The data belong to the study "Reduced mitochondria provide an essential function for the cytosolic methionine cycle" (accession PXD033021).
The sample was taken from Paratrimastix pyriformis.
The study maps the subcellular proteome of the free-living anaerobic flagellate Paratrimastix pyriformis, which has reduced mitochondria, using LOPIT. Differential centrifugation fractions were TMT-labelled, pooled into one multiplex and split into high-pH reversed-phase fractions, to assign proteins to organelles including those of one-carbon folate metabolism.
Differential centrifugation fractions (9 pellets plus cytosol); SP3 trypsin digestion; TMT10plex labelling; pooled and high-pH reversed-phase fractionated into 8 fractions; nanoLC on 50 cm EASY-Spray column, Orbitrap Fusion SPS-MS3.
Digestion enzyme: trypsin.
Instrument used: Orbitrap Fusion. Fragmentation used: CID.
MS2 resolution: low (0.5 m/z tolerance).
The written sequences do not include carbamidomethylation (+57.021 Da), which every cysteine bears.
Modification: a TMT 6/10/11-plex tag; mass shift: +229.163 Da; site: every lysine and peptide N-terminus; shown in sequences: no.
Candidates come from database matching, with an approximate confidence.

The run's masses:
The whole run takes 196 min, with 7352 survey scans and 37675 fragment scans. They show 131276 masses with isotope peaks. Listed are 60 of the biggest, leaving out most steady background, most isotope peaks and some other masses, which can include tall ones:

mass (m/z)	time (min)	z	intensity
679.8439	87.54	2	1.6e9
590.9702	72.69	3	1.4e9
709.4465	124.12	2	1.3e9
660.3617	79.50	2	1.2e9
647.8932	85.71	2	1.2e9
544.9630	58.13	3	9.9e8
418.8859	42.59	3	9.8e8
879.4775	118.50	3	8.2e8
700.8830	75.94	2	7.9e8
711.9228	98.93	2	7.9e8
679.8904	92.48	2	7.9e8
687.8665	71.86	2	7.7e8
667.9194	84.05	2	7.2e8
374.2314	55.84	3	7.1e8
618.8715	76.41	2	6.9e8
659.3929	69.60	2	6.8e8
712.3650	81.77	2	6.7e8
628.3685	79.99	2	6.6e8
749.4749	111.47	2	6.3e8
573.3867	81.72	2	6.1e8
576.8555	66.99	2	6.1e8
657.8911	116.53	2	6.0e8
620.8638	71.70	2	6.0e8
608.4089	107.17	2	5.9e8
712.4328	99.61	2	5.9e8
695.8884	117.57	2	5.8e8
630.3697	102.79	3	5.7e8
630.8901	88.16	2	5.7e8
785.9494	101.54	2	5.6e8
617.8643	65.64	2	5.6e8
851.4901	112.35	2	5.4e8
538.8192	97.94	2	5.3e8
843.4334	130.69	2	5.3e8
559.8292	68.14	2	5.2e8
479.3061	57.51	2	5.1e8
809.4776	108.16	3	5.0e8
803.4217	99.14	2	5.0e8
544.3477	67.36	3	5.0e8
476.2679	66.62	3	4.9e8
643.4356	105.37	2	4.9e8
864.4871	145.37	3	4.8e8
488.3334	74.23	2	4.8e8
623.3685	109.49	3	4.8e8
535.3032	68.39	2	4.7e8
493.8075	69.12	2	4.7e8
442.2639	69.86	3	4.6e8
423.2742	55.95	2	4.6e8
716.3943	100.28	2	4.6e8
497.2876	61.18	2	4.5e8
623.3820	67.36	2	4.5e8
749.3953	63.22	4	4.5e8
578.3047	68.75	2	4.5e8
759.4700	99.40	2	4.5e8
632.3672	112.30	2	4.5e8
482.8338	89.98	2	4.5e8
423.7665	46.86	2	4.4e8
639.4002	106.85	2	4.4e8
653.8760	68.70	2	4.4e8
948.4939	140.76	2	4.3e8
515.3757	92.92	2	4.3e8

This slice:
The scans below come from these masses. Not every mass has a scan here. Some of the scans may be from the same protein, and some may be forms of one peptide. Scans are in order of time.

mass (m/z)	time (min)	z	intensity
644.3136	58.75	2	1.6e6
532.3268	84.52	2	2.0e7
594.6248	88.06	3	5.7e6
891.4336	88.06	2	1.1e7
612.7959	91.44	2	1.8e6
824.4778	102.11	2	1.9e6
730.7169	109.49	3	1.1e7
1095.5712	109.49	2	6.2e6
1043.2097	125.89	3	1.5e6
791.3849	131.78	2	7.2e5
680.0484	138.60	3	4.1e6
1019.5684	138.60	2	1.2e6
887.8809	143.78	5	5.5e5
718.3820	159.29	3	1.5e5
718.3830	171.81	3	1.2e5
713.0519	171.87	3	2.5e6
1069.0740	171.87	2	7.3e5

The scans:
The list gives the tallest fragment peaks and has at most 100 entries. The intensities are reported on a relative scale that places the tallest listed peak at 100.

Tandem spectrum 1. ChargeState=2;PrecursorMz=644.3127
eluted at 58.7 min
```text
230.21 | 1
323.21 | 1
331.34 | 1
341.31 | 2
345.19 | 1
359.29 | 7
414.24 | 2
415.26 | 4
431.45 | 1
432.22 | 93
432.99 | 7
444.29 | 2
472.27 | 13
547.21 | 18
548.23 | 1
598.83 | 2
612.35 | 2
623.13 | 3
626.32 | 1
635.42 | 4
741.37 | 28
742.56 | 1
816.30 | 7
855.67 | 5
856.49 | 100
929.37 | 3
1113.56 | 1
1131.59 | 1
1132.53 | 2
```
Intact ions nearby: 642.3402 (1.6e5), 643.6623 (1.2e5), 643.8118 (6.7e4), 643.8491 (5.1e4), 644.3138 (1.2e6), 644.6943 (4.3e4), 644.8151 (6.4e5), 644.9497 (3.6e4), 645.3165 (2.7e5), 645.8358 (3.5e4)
Top candidate: ELPGDDPCR [secure, 99%]
Source protein: UDP-glucuronic acid decarboxylase 1 (PAPYR_10609, A0ABQ8U5L2)
Peaks accounted for:
b(1): 359.29
y(3)-17: 415.26
y(3): 432.22
a(2): 444.29
b(2): 472.27
y(4): 547.21
y(4) 13C: 548.23
b(4): 626.32
prec-18(2+): 635.42
b(5): 741.37
b(5) 13C: 742.56
y(7): 816.30
b(6): 856.49
y(8): 929.37

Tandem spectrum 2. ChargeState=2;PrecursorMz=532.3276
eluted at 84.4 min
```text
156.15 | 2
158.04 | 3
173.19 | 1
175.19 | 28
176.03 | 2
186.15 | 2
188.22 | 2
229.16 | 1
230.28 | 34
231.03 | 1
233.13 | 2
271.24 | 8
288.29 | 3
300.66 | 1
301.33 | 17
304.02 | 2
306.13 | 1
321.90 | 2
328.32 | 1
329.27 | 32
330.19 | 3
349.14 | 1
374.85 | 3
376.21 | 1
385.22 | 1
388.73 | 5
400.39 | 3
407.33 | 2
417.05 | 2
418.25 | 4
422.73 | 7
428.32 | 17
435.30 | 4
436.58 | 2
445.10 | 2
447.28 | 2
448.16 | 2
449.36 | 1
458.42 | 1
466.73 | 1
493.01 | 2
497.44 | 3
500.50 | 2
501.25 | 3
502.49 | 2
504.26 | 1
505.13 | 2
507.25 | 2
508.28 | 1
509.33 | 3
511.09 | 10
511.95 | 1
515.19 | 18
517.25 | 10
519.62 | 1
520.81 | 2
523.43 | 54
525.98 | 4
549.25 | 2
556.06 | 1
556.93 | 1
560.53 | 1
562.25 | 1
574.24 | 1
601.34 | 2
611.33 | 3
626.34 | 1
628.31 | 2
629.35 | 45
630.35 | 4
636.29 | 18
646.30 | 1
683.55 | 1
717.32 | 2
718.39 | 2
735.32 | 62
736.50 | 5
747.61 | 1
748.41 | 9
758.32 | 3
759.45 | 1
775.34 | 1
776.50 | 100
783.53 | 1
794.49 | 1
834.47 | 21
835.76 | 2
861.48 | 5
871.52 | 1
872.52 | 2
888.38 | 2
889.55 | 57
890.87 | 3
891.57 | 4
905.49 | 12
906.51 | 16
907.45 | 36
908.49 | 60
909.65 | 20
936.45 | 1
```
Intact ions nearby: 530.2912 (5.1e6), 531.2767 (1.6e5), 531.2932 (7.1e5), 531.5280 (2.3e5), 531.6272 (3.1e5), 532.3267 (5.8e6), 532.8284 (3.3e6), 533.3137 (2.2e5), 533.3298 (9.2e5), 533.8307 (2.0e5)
Top candidate: VVSNFIR [secure, 99%]
Source protein: UDP-glucuronic acid decarboxylase 1 (PAPYR_10609, A0ABQ8U5L2)
Peaks accounted for:
y(1)-17: 158.04
y(1): 175.19
y(2)-17: 271.24
y(2): 288.29
a(1): 301.33
b(1): 329.27
a(2): 400.39
y(3)-17: 418.25
b(2): 428.32
y(3): 435.30
b(3)-18: 497.44
b(3): 515.19
prec-18(2+): 523.43
y(4): 549.25
b(4)-18: 611.33
b(4): 629.35
b(4) 13C: 630.35
y(5): 636.29
y(6): 735.32
y(6) 13C: 736.50
a(5): 748.41
b(5): 776.50
b(6)-17: 872.52
b(6): 889.55

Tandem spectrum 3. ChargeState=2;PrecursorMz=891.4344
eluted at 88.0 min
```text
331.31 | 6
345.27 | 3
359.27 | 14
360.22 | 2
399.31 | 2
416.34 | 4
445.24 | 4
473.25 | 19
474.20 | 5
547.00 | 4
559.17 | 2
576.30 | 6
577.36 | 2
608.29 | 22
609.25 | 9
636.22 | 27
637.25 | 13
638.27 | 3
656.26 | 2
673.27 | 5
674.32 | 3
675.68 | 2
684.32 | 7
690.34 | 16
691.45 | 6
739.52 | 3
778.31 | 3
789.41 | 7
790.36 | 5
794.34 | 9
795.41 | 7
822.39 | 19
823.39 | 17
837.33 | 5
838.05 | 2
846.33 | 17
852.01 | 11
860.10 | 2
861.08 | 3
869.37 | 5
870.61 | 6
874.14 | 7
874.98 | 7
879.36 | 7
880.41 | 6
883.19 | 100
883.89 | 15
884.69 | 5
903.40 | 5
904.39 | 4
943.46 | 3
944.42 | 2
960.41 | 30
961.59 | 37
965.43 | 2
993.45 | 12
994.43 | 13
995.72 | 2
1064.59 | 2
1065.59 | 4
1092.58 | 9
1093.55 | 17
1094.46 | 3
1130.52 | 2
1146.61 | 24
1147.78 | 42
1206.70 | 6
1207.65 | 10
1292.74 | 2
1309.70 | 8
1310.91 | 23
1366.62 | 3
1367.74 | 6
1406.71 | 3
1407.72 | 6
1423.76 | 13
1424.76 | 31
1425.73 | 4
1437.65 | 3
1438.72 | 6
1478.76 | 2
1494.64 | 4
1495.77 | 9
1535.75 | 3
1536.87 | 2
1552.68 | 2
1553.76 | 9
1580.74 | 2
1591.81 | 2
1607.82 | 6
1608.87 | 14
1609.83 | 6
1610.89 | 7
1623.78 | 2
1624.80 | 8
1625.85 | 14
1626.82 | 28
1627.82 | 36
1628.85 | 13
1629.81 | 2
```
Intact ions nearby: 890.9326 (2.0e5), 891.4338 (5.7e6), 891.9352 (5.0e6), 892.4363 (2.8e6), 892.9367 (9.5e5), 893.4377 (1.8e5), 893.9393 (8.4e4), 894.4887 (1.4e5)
Top candidate: ENYWGNVNCAGIR [secure, 99%]
Source protein: UDP-glucuronic acid decarboxylase 1 (PAPYR_10609, A0ABQ8U5L2)
Peaks accounted for:
a(1): 331.31
y(3): 345.27
b(1): 359.27
b(1) 13C: 360.22
y(4)-17: 399.31
y(4): 416.34
a(2): 445.24
b(2): 473.25
b(2) 13C: 474.20
y(5)-17: 559.17
y(5): 576.30
y(5) 13C: 577.36
a(3): 608.29
b(3): 636.22
b(3) 13C: 637.25
y(6)-17: 673.27
y(6): 690.34
y(6) 13C: 691.45
y(7): 789.41
y(7) 13C: 790.36
a(4): 794.34
b(4): 822.39
b(5): 879.36
y(8): 903.40
y(9)-17: 943.46
y(9)-17 13C: 944.42
y(9): 960.41
b(6): 993.45
b(7): 1092.58
y(10): 1146.61
b(8): 1206.70
y(11): 1309.70
b(9): 1366.62
y(12)-17: 1406.71
y(12): 1423.76
b(10): 1437.65
b(11): 1494.64
b(12): 1607.82

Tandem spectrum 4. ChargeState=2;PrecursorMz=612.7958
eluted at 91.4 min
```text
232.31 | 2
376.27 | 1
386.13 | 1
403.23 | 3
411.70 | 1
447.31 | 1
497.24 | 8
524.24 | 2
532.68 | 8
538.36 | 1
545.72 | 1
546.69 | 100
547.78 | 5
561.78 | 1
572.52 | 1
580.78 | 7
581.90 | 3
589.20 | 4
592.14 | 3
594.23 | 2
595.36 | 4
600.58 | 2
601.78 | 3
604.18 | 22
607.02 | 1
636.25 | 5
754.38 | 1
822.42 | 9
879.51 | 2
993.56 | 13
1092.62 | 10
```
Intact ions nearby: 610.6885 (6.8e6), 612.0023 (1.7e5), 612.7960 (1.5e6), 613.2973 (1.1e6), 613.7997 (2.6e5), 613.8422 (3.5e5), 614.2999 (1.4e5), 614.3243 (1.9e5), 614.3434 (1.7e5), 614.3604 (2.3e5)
Compared with scan 3, the neutral mass is about 557.28 Da lighter. Shared peaks include scan 3's b(3), b(4), b(5), b(6) and b(7). Shifted by that mass: scan 3's y(9) to 403.23 (y(4) here), y(10) to 589.20 (y(5) here).
Top candidate: ENYWGNVN [secure, 99%]
Source protein: UDP-glucuronic acid decarboxylase 1 (PAPYR_10609, A0ABQ8U5L2)
Peaks accounted for:
y(4): 403.23
y(5): 589.20
prec-18(2+): 604.18
b(3): 636.25
b(4): 822.42
b(5): 879.51
b(6): 993.56
b(7): 1092.62

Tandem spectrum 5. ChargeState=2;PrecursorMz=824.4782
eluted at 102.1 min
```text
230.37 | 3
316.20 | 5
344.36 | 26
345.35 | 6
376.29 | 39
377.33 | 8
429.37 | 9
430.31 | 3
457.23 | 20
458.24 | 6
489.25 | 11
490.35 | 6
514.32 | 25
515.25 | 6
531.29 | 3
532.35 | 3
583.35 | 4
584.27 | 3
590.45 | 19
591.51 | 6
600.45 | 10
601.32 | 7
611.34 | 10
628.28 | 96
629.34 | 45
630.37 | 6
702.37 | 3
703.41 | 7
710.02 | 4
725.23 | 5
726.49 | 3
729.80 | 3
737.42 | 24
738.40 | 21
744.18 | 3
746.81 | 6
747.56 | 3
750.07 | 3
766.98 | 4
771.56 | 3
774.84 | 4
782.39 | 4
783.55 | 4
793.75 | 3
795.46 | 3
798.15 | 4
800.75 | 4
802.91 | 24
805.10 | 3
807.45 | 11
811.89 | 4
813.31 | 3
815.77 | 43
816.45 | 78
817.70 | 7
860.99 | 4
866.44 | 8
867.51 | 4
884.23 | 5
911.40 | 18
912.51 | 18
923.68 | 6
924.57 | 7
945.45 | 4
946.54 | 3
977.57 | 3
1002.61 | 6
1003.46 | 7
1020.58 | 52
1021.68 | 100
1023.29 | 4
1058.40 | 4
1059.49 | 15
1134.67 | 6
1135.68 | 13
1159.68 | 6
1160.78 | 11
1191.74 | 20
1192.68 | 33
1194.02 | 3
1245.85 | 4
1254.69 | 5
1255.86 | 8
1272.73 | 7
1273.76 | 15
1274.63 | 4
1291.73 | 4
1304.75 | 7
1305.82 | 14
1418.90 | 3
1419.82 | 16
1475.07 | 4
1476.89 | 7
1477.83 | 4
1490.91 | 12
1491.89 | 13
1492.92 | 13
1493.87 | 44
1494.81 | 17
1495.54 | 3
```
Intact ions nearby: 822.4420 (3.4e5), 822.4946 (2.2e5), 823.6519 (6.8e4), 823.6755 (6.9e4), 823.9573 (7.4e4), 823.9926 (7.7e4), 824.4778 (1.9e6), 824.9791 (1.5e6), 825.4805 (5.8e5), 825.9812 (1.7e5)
Top candidate: NLGNPGEFTIK [secure, 99%]
Source protein: UDP-glucuronic acid decarboxylase 1 (PAPYR_10609, A0ABQ8U5L2)
Peaks accounted for:
a(1): 316.20
b(1): 344.36
y(1): 376.29
y(1) 13C: 377.33
a(2): 429.37
b(2): 457.23
b(2) 13C: 458.24
y(2): 489.25
b(3): 514.32
b(3) 13C: 515.25
y(3): 590.45
y(3) 13C: 591.51
a(4): 600.45
b(4)-17: 611.34
b(4): 628.28
b(4) 13C: 629.34
y(4): 737.42
b(6): 782.39
prec-18(2+): 815.77
prec-17(2+): 816.45
y(5): 866.44
y(5) 13C: 867.51
b(7): 911.40
y(6): 923.68
y(7)-18: 1002.61
y(7)-17: 1003.46
y(7): 1020.58
b(8): 1058.40
y(8): 1134.67
b(9): 1159.68
y(9): 1191.74
b(10)-18: 1254.69
b(10): 1272.73
y(10): 1304.75

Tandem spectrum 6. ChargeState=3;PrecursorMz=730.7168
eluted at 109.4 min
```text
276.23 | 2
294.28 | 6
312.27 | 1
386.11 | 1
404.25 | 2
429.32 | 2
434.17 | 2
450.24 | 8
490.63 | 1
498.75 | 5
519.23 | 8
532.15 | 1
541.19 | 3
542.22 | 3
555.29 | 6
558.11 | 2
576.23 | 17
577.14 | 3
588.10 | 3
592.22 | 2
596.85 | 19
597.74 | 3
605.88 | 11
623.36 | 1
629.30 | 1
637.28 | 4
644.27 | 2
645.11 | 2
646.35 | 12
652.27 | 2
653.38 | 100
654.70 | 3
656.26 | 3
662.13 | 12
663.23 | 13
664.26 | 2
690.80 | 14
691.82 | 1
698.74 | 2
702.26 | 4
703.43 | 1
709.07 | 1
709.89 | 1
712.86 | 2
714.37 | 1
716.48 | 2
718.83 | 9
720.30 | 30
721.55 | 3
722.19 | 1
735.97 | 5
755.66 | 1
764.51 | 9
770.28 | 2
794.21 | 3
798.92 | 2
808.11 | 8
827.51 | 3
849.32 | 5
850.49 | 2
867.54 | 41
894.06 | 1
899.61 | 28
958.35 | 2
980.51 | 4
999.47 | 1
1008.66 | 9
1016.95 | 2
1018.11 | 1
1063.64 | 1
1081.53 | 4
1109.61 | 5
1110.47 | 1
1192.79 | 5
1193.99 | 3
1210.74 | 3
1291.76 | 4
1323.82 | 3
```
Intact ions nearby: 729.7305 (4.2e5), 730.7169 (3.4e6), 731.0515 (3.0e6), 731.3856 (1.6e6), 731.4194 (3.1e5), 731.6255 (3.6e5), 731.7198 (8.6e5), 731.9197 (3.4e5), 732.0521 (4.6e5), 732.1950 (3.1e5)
Top candidate: QALNNEPITIFGSGDQTR [secure, 99%]
Source protein: UDP-glucuronic acid decarboxylase 1 (PAPYR_10609, A0ABQ8U5L2)
Peaks accounted for:
y(2): 276.23
b(6)(2+): 450.24
y(4): 519.23
y(10)(2+): 541.19
y(5): 576.23
y(5) 13C: 577.14
b(9)-18(2+): 596.85
b(9)(2+): 605.88
y(12)-18(2+): 637.28
y(12)(2+): 646.35
b(10)-18(2+): 653.38
b(4): 656.26
b(10)(2+): 662.13
y(6): 663.23
y(6) 13C: 664.26
y(7): 720.30
b(11)(2+): 735.97
b(12)(2+): 764.51
b(13)(2+): 808.11
b(14)-18(2+): 827.51
y(8)-18: 849.32
y(8)-18 13C: 850.49
y(8): 867.54
b(6): 899.61
y(9): 980.51
b(17)(2+): 1008.66
y(10): 1081.53
b(8): 1109.61
b(8) 13C: 1110.47
b(9): 1210.74
y(12): 1291.76
b(10): 1323.82

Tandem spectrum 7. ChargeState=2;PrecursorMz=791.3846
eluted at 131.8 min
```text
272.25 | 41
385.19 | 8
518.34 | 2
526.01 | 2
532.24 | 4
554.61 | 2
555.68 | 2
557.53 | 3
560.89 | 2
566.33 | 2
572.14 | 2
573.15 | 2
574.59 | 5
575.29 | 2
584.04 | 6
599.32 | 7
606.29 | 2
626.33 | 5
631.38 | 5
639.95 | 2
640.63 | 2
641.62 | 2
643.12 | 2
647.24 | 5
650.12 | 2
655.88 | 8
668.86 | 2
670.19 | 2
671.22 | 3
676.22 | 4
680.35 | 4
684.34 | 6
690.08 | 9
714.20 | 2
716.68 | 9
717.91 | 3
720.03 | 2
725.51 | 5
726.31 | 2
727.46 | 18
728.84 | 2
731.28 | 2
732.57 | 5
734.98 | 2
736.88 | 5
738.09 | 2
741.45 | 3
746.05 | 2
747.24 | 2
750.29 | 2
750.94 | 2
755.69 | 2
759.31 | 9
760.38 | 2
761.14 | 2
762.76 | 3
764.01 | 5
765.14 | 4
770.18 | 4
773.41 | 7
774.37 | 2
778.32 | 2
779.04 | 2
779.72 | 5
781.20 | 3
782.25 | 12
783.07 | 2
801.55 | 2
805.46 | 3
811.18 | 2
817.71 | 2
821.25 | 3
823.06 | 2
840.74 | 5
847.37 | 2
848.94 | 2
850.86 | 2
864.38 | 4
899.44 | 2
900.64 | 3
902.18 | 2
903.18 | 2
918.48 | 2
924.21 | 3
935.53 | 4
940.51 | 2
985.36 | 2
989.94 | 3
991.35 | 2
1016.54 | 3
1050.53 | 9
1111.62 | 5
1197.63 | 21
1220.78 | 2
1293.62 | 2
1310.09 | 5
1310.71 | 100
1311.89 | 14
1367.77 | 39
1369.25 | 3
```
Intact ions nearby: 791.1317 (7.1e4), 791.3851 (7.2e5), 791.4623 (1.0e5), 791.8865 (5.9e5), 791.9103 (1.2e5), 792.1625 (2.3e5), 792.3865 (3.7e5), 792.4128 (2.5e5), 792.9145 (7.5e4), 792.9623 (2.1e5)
Top candidate: MMNNTNDFIGPV [secure, 99%]
Source protein: UDP-glucuronic acid decarboxylase 1 (PAPYR_10609, A0ABQ8U5L2)
Peaks accounted for:
y(3): 272.25
y(4): 385.19
b(3): 606.29
prec-18(2+): 782.25
b(6): 935.53
b(7): 1050.53
b(8): 1197.63
b(9)-17: 1293.62
b(9): 1310.71
b(9) 13C: 1311.89
b(10): 1367.77

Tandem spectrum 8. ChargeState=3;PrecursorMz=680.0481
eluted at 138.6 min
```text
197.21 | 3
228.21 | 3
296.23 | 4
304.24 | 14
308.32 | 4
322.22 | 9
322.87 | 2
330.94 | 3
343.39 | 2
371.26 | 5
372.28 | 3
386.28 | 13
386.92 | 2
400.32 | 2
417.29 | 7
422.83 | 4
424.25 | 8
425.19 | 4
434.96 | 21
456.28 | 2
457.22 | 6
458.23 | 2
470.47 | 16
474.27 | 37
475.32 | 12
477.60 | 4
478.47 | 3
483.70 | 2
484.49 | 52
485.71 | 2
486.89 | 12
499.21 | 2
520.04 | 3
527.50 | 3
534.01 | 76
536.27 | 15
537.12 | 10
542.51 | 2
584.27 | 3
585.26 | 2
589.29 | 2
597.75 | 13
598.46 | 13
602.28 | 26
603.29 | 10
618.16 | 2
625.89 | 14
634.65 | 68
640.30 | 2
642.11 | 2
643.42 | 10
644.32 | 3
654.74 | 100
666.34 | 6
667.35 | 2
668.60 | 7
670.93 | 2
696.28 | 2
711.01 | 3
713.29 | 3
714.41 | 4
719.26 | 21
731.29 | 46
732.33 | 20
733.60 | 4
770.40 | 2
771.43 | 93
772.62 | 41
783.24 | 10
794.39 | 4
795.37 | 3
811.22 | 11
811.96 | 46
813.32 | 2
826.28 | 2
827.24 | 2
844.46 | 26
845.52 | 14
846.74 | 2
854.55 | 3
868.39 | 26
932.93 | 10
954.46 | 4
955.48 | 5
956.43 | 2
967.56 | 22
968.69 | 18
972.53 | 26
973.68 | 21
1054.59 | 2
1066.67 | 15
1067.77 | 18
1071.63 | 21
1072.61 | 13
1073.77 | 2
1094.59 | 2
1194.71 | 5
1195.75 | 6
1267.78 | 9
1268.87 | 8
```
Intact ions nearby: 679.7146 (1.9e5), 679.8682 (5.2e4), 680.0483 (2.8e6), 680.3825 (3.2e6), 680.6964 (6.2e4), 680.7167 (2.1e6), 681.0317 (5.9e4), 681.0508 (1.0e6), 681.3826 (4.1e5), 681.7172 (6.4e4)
Top candidate: LGGWQPVVQLEQGLER [secure, 99%]
Source protein: UDP-glucuronic acid decarboxylase 1 (PAPYR_10609, A0ABQ8U5L2)
Peaks accounted for:
y(2): 304.24
b(4)(2+): 322.22
b(1): 343.39
b(5)(2+): 386.28
b(2): 400.32
y(3): 417.29
y(7)(2+): 422.83
b(6)(2+): 434.96
y(4): 474.27
y(4) 13C: 475.32
b(7)(2+): 484.49
y(8)(2+): 486.89
b(8)(2+): 534.01
y(9)(2+): 536.27
b(9)(2+): 597.75
y(5): 602.28
y(5) 13C: 603.29
y(11)(2+): 634.65
b(4): 643.42
b(4) 13C: 644.32
b(10)(2+): 654.74
b(11)(2+): 719.26
y(6): 731.29
y(6) 13C: 732.33
b(5): 771.43
b(5) 13C: 772.62
b(12)(2+): 783.24
y(7): 844.46
y(7) 13C: 845.52
b(6) or b(14)(2+): 868.39
b(15)(2+): 932.93
y(8)-17: 955.48
y(8)-17 13C: 956.43
b(7): 967.56
y(8): 972.53
y(9)-17: 1054.59
b(8): 1066.67
y(9): 1071.63
y(9) 13C: 1072.61
b(9): 1194.71
y(11): 1267.78
y(11) 13C: 1268.87

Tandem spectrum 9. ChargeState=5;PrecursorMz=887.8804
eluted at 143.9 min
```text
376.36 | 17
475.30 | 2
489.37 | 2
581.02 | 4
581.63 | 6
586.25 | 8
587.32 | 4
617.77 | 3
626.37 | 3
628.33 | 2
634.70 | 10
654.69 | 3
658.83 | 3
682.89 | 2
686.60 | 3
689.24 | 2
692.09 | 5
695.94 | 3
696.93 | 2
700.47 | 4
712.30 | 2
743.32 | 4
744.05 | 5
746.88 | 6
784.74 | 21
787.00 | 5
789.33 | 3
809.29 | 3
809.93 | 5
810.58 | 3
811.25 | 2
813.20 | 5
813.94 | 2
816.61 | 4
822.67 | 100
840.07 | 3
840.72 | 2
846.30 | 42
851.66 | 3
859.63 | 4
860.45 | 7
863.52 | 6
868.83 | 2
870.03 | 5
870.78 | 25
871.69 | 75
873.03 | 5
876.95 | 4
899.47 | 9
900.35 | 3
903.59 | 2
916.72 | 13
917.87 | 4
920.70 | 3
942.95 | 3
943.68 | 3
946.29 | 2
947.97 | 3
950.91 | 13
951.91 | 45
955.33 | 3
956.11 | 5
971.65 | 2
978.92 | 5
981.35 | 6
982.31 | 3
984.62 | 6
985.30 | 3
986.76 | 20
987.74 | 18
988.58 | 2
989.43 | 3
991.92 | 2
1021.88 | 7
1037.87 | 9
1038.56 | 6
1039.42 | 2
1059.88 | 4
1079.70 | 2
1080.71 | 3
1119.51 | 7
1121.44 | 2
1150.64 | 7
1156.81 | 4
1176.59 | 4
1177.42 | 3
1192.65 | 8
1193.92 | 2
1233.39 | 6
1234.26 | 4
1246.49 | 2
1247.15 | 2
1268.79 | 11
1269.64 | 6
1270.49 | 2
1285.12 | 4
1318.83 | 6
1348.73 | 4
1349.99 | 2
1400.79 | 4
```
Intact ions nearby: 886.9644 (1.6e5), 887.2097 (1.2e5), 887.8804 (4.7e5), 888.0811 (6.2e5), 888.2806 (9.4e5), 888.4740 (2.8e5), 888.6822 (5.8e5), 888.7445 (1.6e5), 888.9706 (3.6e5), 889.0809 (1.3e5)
Top candidate: HDIVDPIKLEVDQIYNLACPASPPHYQYNPIK [secure, 99%]
Source protein: UDP-glucuronic acid decarboxylase 1 (PAPYR_10609, A0ABQ8U5L2)
Peaks accounted for:
y(1): 376.36
y(2): 489.37
y(3): 586.25
y(4): 700.47
b(16)(3+): 784.74
y(12)(2+): 822.67
b(18)(3+): 846.30
y(5): 863.52
y(13)(2+): 870.78
b(19)(3+): 899.47
y(14)(2+): 950.91
y(15)(2+): 986.76
b(14)(2+): 1037.87

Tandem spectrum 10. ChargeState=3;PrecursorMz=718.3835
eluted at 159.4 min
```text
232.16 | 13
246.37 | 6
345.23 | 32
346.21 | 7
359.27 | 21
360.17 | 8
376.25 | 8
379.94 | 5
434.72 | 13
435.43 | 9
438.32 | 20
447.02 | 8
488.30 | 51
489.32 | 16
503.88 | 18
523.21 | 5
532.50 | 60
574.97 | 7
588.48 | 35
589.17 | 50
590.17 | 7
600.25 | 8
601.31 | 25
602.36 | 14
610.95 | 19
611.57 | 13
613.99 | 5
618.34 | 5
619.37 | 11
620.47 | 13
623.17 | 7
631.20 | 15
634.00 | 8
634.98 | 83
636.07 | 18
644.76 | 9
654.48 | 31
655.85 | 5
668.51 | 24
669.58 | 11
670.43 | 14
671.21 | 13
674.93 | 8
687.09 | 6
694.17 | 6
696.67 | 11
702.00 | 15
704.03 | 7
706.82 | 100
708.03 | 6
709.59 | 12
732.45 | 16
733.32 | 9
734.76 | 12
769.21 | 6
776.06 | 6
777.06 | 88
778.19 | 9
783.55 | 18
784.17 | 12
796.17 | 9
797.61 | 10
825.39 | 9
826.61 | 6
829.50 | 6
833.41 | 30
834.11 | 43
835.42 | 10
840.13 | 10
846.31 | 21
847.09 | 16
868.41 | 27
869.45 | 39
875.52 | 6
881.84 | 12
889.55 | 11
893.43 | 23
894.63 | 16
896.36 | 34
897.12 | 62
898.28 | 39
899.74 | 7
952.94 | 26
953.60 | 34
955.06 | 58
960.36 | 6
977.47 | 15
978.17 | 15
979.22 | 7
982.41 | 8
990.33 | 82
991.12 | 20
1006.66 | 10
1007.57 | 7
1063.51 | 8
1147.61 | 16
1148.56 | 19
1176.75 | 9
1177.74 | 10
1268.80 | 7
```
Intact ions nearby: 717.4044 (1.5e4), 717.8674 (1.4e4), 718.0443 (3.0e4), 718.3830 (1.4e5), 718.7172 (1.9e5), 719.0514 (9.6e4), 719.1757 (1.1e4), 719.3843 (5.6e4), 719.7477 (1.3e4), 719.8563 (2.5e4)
Top candidate: TM(ox)QTSVLGIMNMLELAR [secure, 99%]
Source protein: UDP-glucuronic acid decarboxylase 1 (PAPYR_10609, A0ABQ8U5L2)
Peaks accounted for:
y(3): 359.27
y(4): 488.30
b(8)-18(2+): 523.21
b(8)(2+): 532.50
b(9)(2+) or b(3)-17: 589.17
y(5): 601.31
b(10)(2+): 654.48
y(6): 732.45
y(6) 13C: 733.32
b(12)(2+): 777.06
b(13)(2+): 833.41
y(7): 846.31
b(6)-18: 875.52
b(6): 893.43
b(6) 13C: 894.63
y(8): 977.47
b(16)(2+): 990.33
b(7): 1006.66
b(7) 13C: 1007.57
b(8): 1063.51
y(10): 1147.61
b(9): 1176.75

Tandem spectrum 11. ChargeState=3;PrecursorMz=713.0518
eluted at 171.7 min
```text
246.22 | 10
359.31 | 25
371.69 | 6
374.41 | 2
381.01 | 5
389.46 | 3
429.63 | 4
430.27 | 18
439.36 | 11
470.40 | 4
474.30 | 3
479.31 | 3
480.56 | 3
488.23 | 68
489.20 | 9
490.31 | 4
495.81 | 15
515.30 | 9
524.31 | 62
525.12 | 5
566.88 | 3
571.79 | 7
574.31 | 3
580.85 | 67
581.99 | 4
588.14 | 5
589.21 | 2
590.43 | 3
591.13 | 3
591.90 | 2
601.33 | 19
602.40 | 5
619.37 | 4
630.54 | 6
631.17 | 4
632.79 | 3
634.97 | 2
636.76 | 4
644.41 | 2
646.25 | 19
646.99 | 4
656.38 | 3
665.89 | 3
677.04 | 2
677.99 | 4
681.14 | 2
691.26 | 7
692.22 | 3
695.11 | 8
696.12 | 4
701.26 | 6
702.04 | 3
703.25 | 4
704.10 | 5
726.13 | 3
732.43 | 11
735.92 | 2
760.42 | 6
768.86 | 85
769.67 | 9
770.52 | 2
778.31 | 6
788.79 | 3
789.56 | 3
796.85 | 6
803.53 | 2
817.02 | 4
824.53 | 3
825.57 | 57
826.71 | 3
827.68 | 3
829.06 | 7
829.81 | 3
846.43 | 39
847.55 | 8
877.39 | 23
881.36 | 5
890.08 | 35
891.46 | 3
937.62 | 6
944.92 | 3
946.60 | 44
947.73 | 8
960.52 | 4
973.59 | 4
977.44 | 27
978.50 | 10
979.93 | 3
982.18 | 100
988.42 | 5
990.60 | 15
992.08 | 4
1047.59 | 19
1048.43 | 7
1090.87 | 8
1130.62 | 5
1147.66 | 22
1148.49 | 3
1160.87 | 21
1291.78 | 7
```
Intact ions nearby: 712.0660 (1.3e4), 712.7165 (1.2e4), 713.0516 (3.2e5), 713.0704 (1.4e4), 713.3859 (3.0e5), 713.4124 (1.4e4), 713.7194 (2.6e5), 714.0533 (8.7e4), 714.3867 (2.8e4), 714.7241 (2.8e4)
Compared with scan 10, this peptide measures about 16.00 Da lighter. Shared peaks include that scan's y(3), y(4), y(5), y(6), y(7), y(8) and y(10). Shifted by that mass, divided by the ion's charge: that scan's b(6) to 877.39, b(7) to 990.60, b(8) to 1047.59, b(8)(2+) to 524.31, b(10)(2+) to 646.25.
Top candidate: TMQTSVLGIMNMLELAR [secure, 99%]
Source protein: UDP-glucuronic acid decarboxylase 1 (PAPYR_10609, A0ABQ8U5L2)
Peaks accounted for:
y(2): 246.22
y(3): 359.31
b(6)(2+): 439.36
y(4): 488.23
b(7)(2+): 495.81
b(8)-18(2+): 515.30
b(8)(2+): 524.31
y(10)(2+): 574.31
b(9)(2+): 580.85
b(3): 590.43
y(5): 601.33
y(5) 13C: 602.40
b(10)(2+): 646.25
y(6): 732.43
b(12)(2+): 768.86
b(13)(2+): 825.57
y(7): 846.43
y(7) 13C: 847.55
b(6): 877.39
b(14)(2+): 890.08
b(15)(2+): 946.60
y(8): 977.44
y(8) 13C: 978.50
b(16)(2+): 982.18
b(7): 990.60
b(8): 1047.59
b(8) 13C: 1048.43
y(10): 1147.66
y(10) 13C: 1148.49
b(10): 1291.78

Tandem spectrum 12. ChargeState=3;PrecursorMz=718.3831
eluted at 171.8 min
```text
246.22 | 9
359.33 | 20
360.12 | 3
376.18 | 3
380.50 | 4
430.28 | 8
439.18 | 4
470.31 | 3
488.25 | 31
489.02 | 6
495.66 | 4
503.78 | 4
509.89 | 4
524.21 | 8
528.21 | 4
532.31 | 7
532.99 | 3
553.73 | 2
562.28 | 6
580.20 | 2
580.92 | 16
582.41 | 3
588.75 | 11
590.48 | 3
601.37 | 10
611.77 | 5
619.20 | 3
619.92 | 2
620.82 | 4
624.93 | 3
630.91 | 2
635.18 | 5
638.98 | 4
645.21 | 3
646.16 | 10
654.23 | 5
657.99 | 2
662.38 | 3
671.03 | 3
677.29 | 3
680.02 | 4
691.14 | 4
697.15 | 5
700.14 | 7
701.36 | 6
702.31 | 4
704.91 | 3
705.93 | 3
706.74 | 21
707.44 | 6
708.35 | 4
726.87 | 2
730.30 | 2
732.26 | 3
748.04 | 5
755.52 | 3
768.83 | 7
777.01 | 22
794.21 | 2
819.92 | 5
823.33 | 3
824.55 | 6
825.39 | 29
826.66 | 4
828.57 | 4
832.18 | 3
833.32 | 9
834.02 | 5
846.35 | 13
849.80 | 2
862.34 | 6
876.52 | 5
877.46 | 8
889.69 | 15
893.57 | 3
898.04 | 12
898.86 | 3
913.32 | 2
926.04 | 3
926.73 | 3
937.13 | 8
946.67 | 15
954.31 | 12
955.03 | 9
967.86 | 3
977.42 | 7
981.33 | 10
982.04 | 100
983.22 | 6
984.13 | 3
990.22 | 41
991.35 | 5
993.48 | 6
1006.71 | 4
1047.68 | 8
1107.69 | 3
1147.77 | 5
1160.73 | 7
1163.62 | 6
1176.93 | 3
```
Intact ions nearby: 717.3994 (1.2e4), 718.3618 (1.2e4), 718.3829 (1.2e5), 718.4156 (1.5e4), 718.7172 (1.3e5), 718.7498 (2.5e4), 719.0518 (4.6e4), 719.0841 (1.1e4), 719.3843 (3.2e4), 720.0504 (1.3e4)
The same precursor as scan 10, but 12 min later. A modification may sit on another residue here, which would move the fragments between the two sites. Recurring here: that scan's b(12)(2+), b(13)(2+), b(16)(2+), y(3), y(4), y(5) and y(7).
Top candidate: TMQTSVLGIM(ox)NMLELAR [probable, 85%]; alternatively TMQTSVLGIMNM(ox)LELAR [outside chance, 15%]
Source protein: UDP-glucuronic acid decarboxylase 1 (PAPYR_10609, A0ABQ8U5L2)
Peaks accounted for, taking the likeliest candidate:
y(2): 246.22
y(3): 359.33
y(4): 488.25
b(8)(2+): 524.21
a(3): 562.28
b(9)(2+): 580.92
y(5): 601.37
b(12)(2+): 777.01
b(13)(2+): 833.32
y(7): 846.35
b(6): 877.46
b(14)(2+): 898.04
b(15)(2+): 954.31
b(16)-18(2+): 981.33
b(16)(2+): 990.22
y(8): 993.48
b(8): 1047.68
b(9): 1160.73
y(10): 1163.62

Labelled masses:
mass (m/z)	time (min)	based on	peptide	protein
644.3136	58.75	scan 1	ELPGDDPCR	UDP-glucuronic acid decarboxylase 1 (A0ABQ8U5L2)
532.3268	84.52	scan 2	VVSNFIR	UDP-glucuronic acid decarboxylase 1 (A0ABQ8U5L2)
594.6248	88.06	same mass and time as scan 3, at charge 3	ENYWGNVNCAGIR	UDP-glucuronic acid decarboxylase 1 (A0ABQ8U5L2)
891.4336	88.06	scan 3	ENYWGNVNCAGIR	UDP-glucuronic acid decarboxylase 1 (A0ABQ8U5L2)
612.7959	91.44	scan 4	ENYWGNVN	UDP-glucuronic acid decarboxylase 1 (A0ABQ8U5L2)
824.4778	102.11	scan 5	NLGNPGEFTIK	UDP-glucuronic acid decarboxylase 1 (A0ABQ8U5L2)
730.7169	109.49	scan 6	QALNNEPITIFGSGDQTR	UDP-glucuronic acid decarboxylase 1 (A0ABQ8U5L2)
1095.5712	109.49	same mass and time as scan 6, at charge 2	QALNNEPITIFGSGDQTR	UDP-glucuronic acid decarboxylase 1 (A0ABQ8U5L2)
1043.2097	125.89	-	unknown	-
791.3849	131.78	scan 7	MMNNTNDFIGPV	UDP-glucuronic acid decarboxylase 1 (A0ABQ8U5L2)
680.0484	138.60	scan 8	LGGWQPVVQLEQGLER	UDP-glucuronic acid decarboxylase 1 (A0ABQ8U5L2)
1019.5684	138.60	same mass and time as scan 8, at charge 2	LGGWQPVVQLEQGLER	UDP-glucuronic acid decarboxylase 1 (A0ABQ8U5L2)
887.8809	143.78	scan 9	HDIVDPIKLEVDQIYNLACPASPPHYQYNPIK	UDP-glucuronic acid decarboxylase 1 (A0ABQ8U5L2)
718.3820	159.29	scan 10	TM(ox)QTSVLGIMNMLELAR	UDP-glucuronic acid decarboxylase 1 (A0ABQ8U5L2)
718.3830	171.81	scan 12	TMQTSVLGIM(ox)NMLELAR (site uncertain)	UDP-glucuronic acid decarboxylase 1 (A0ABQ8U5L2)
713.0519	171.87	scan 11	TMQTSVLGIMNMLELAR	UDP-glucuronic acid decarboxylase 1 (A0ABQ8U5L2)
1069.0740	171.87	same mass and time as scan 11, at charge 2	TMQTSVLGIMNMLELAR	UDP-glucuronic acid decarboxylase 1 (A0ABQ8U5L2)

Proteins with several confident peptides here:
- Scans 1, 2, 3, 4, 5, 6, 7, 8, 9, 10, 11 and 12: 10 peptides of UDP-glucuronic acid decarboxylase 1 (PAPYR_10609, A0ABQ8U5L2). These scans cover residues 68-116, 141-153, 198-222, 237-259, 279-287 and 299-314 of its 336 residues.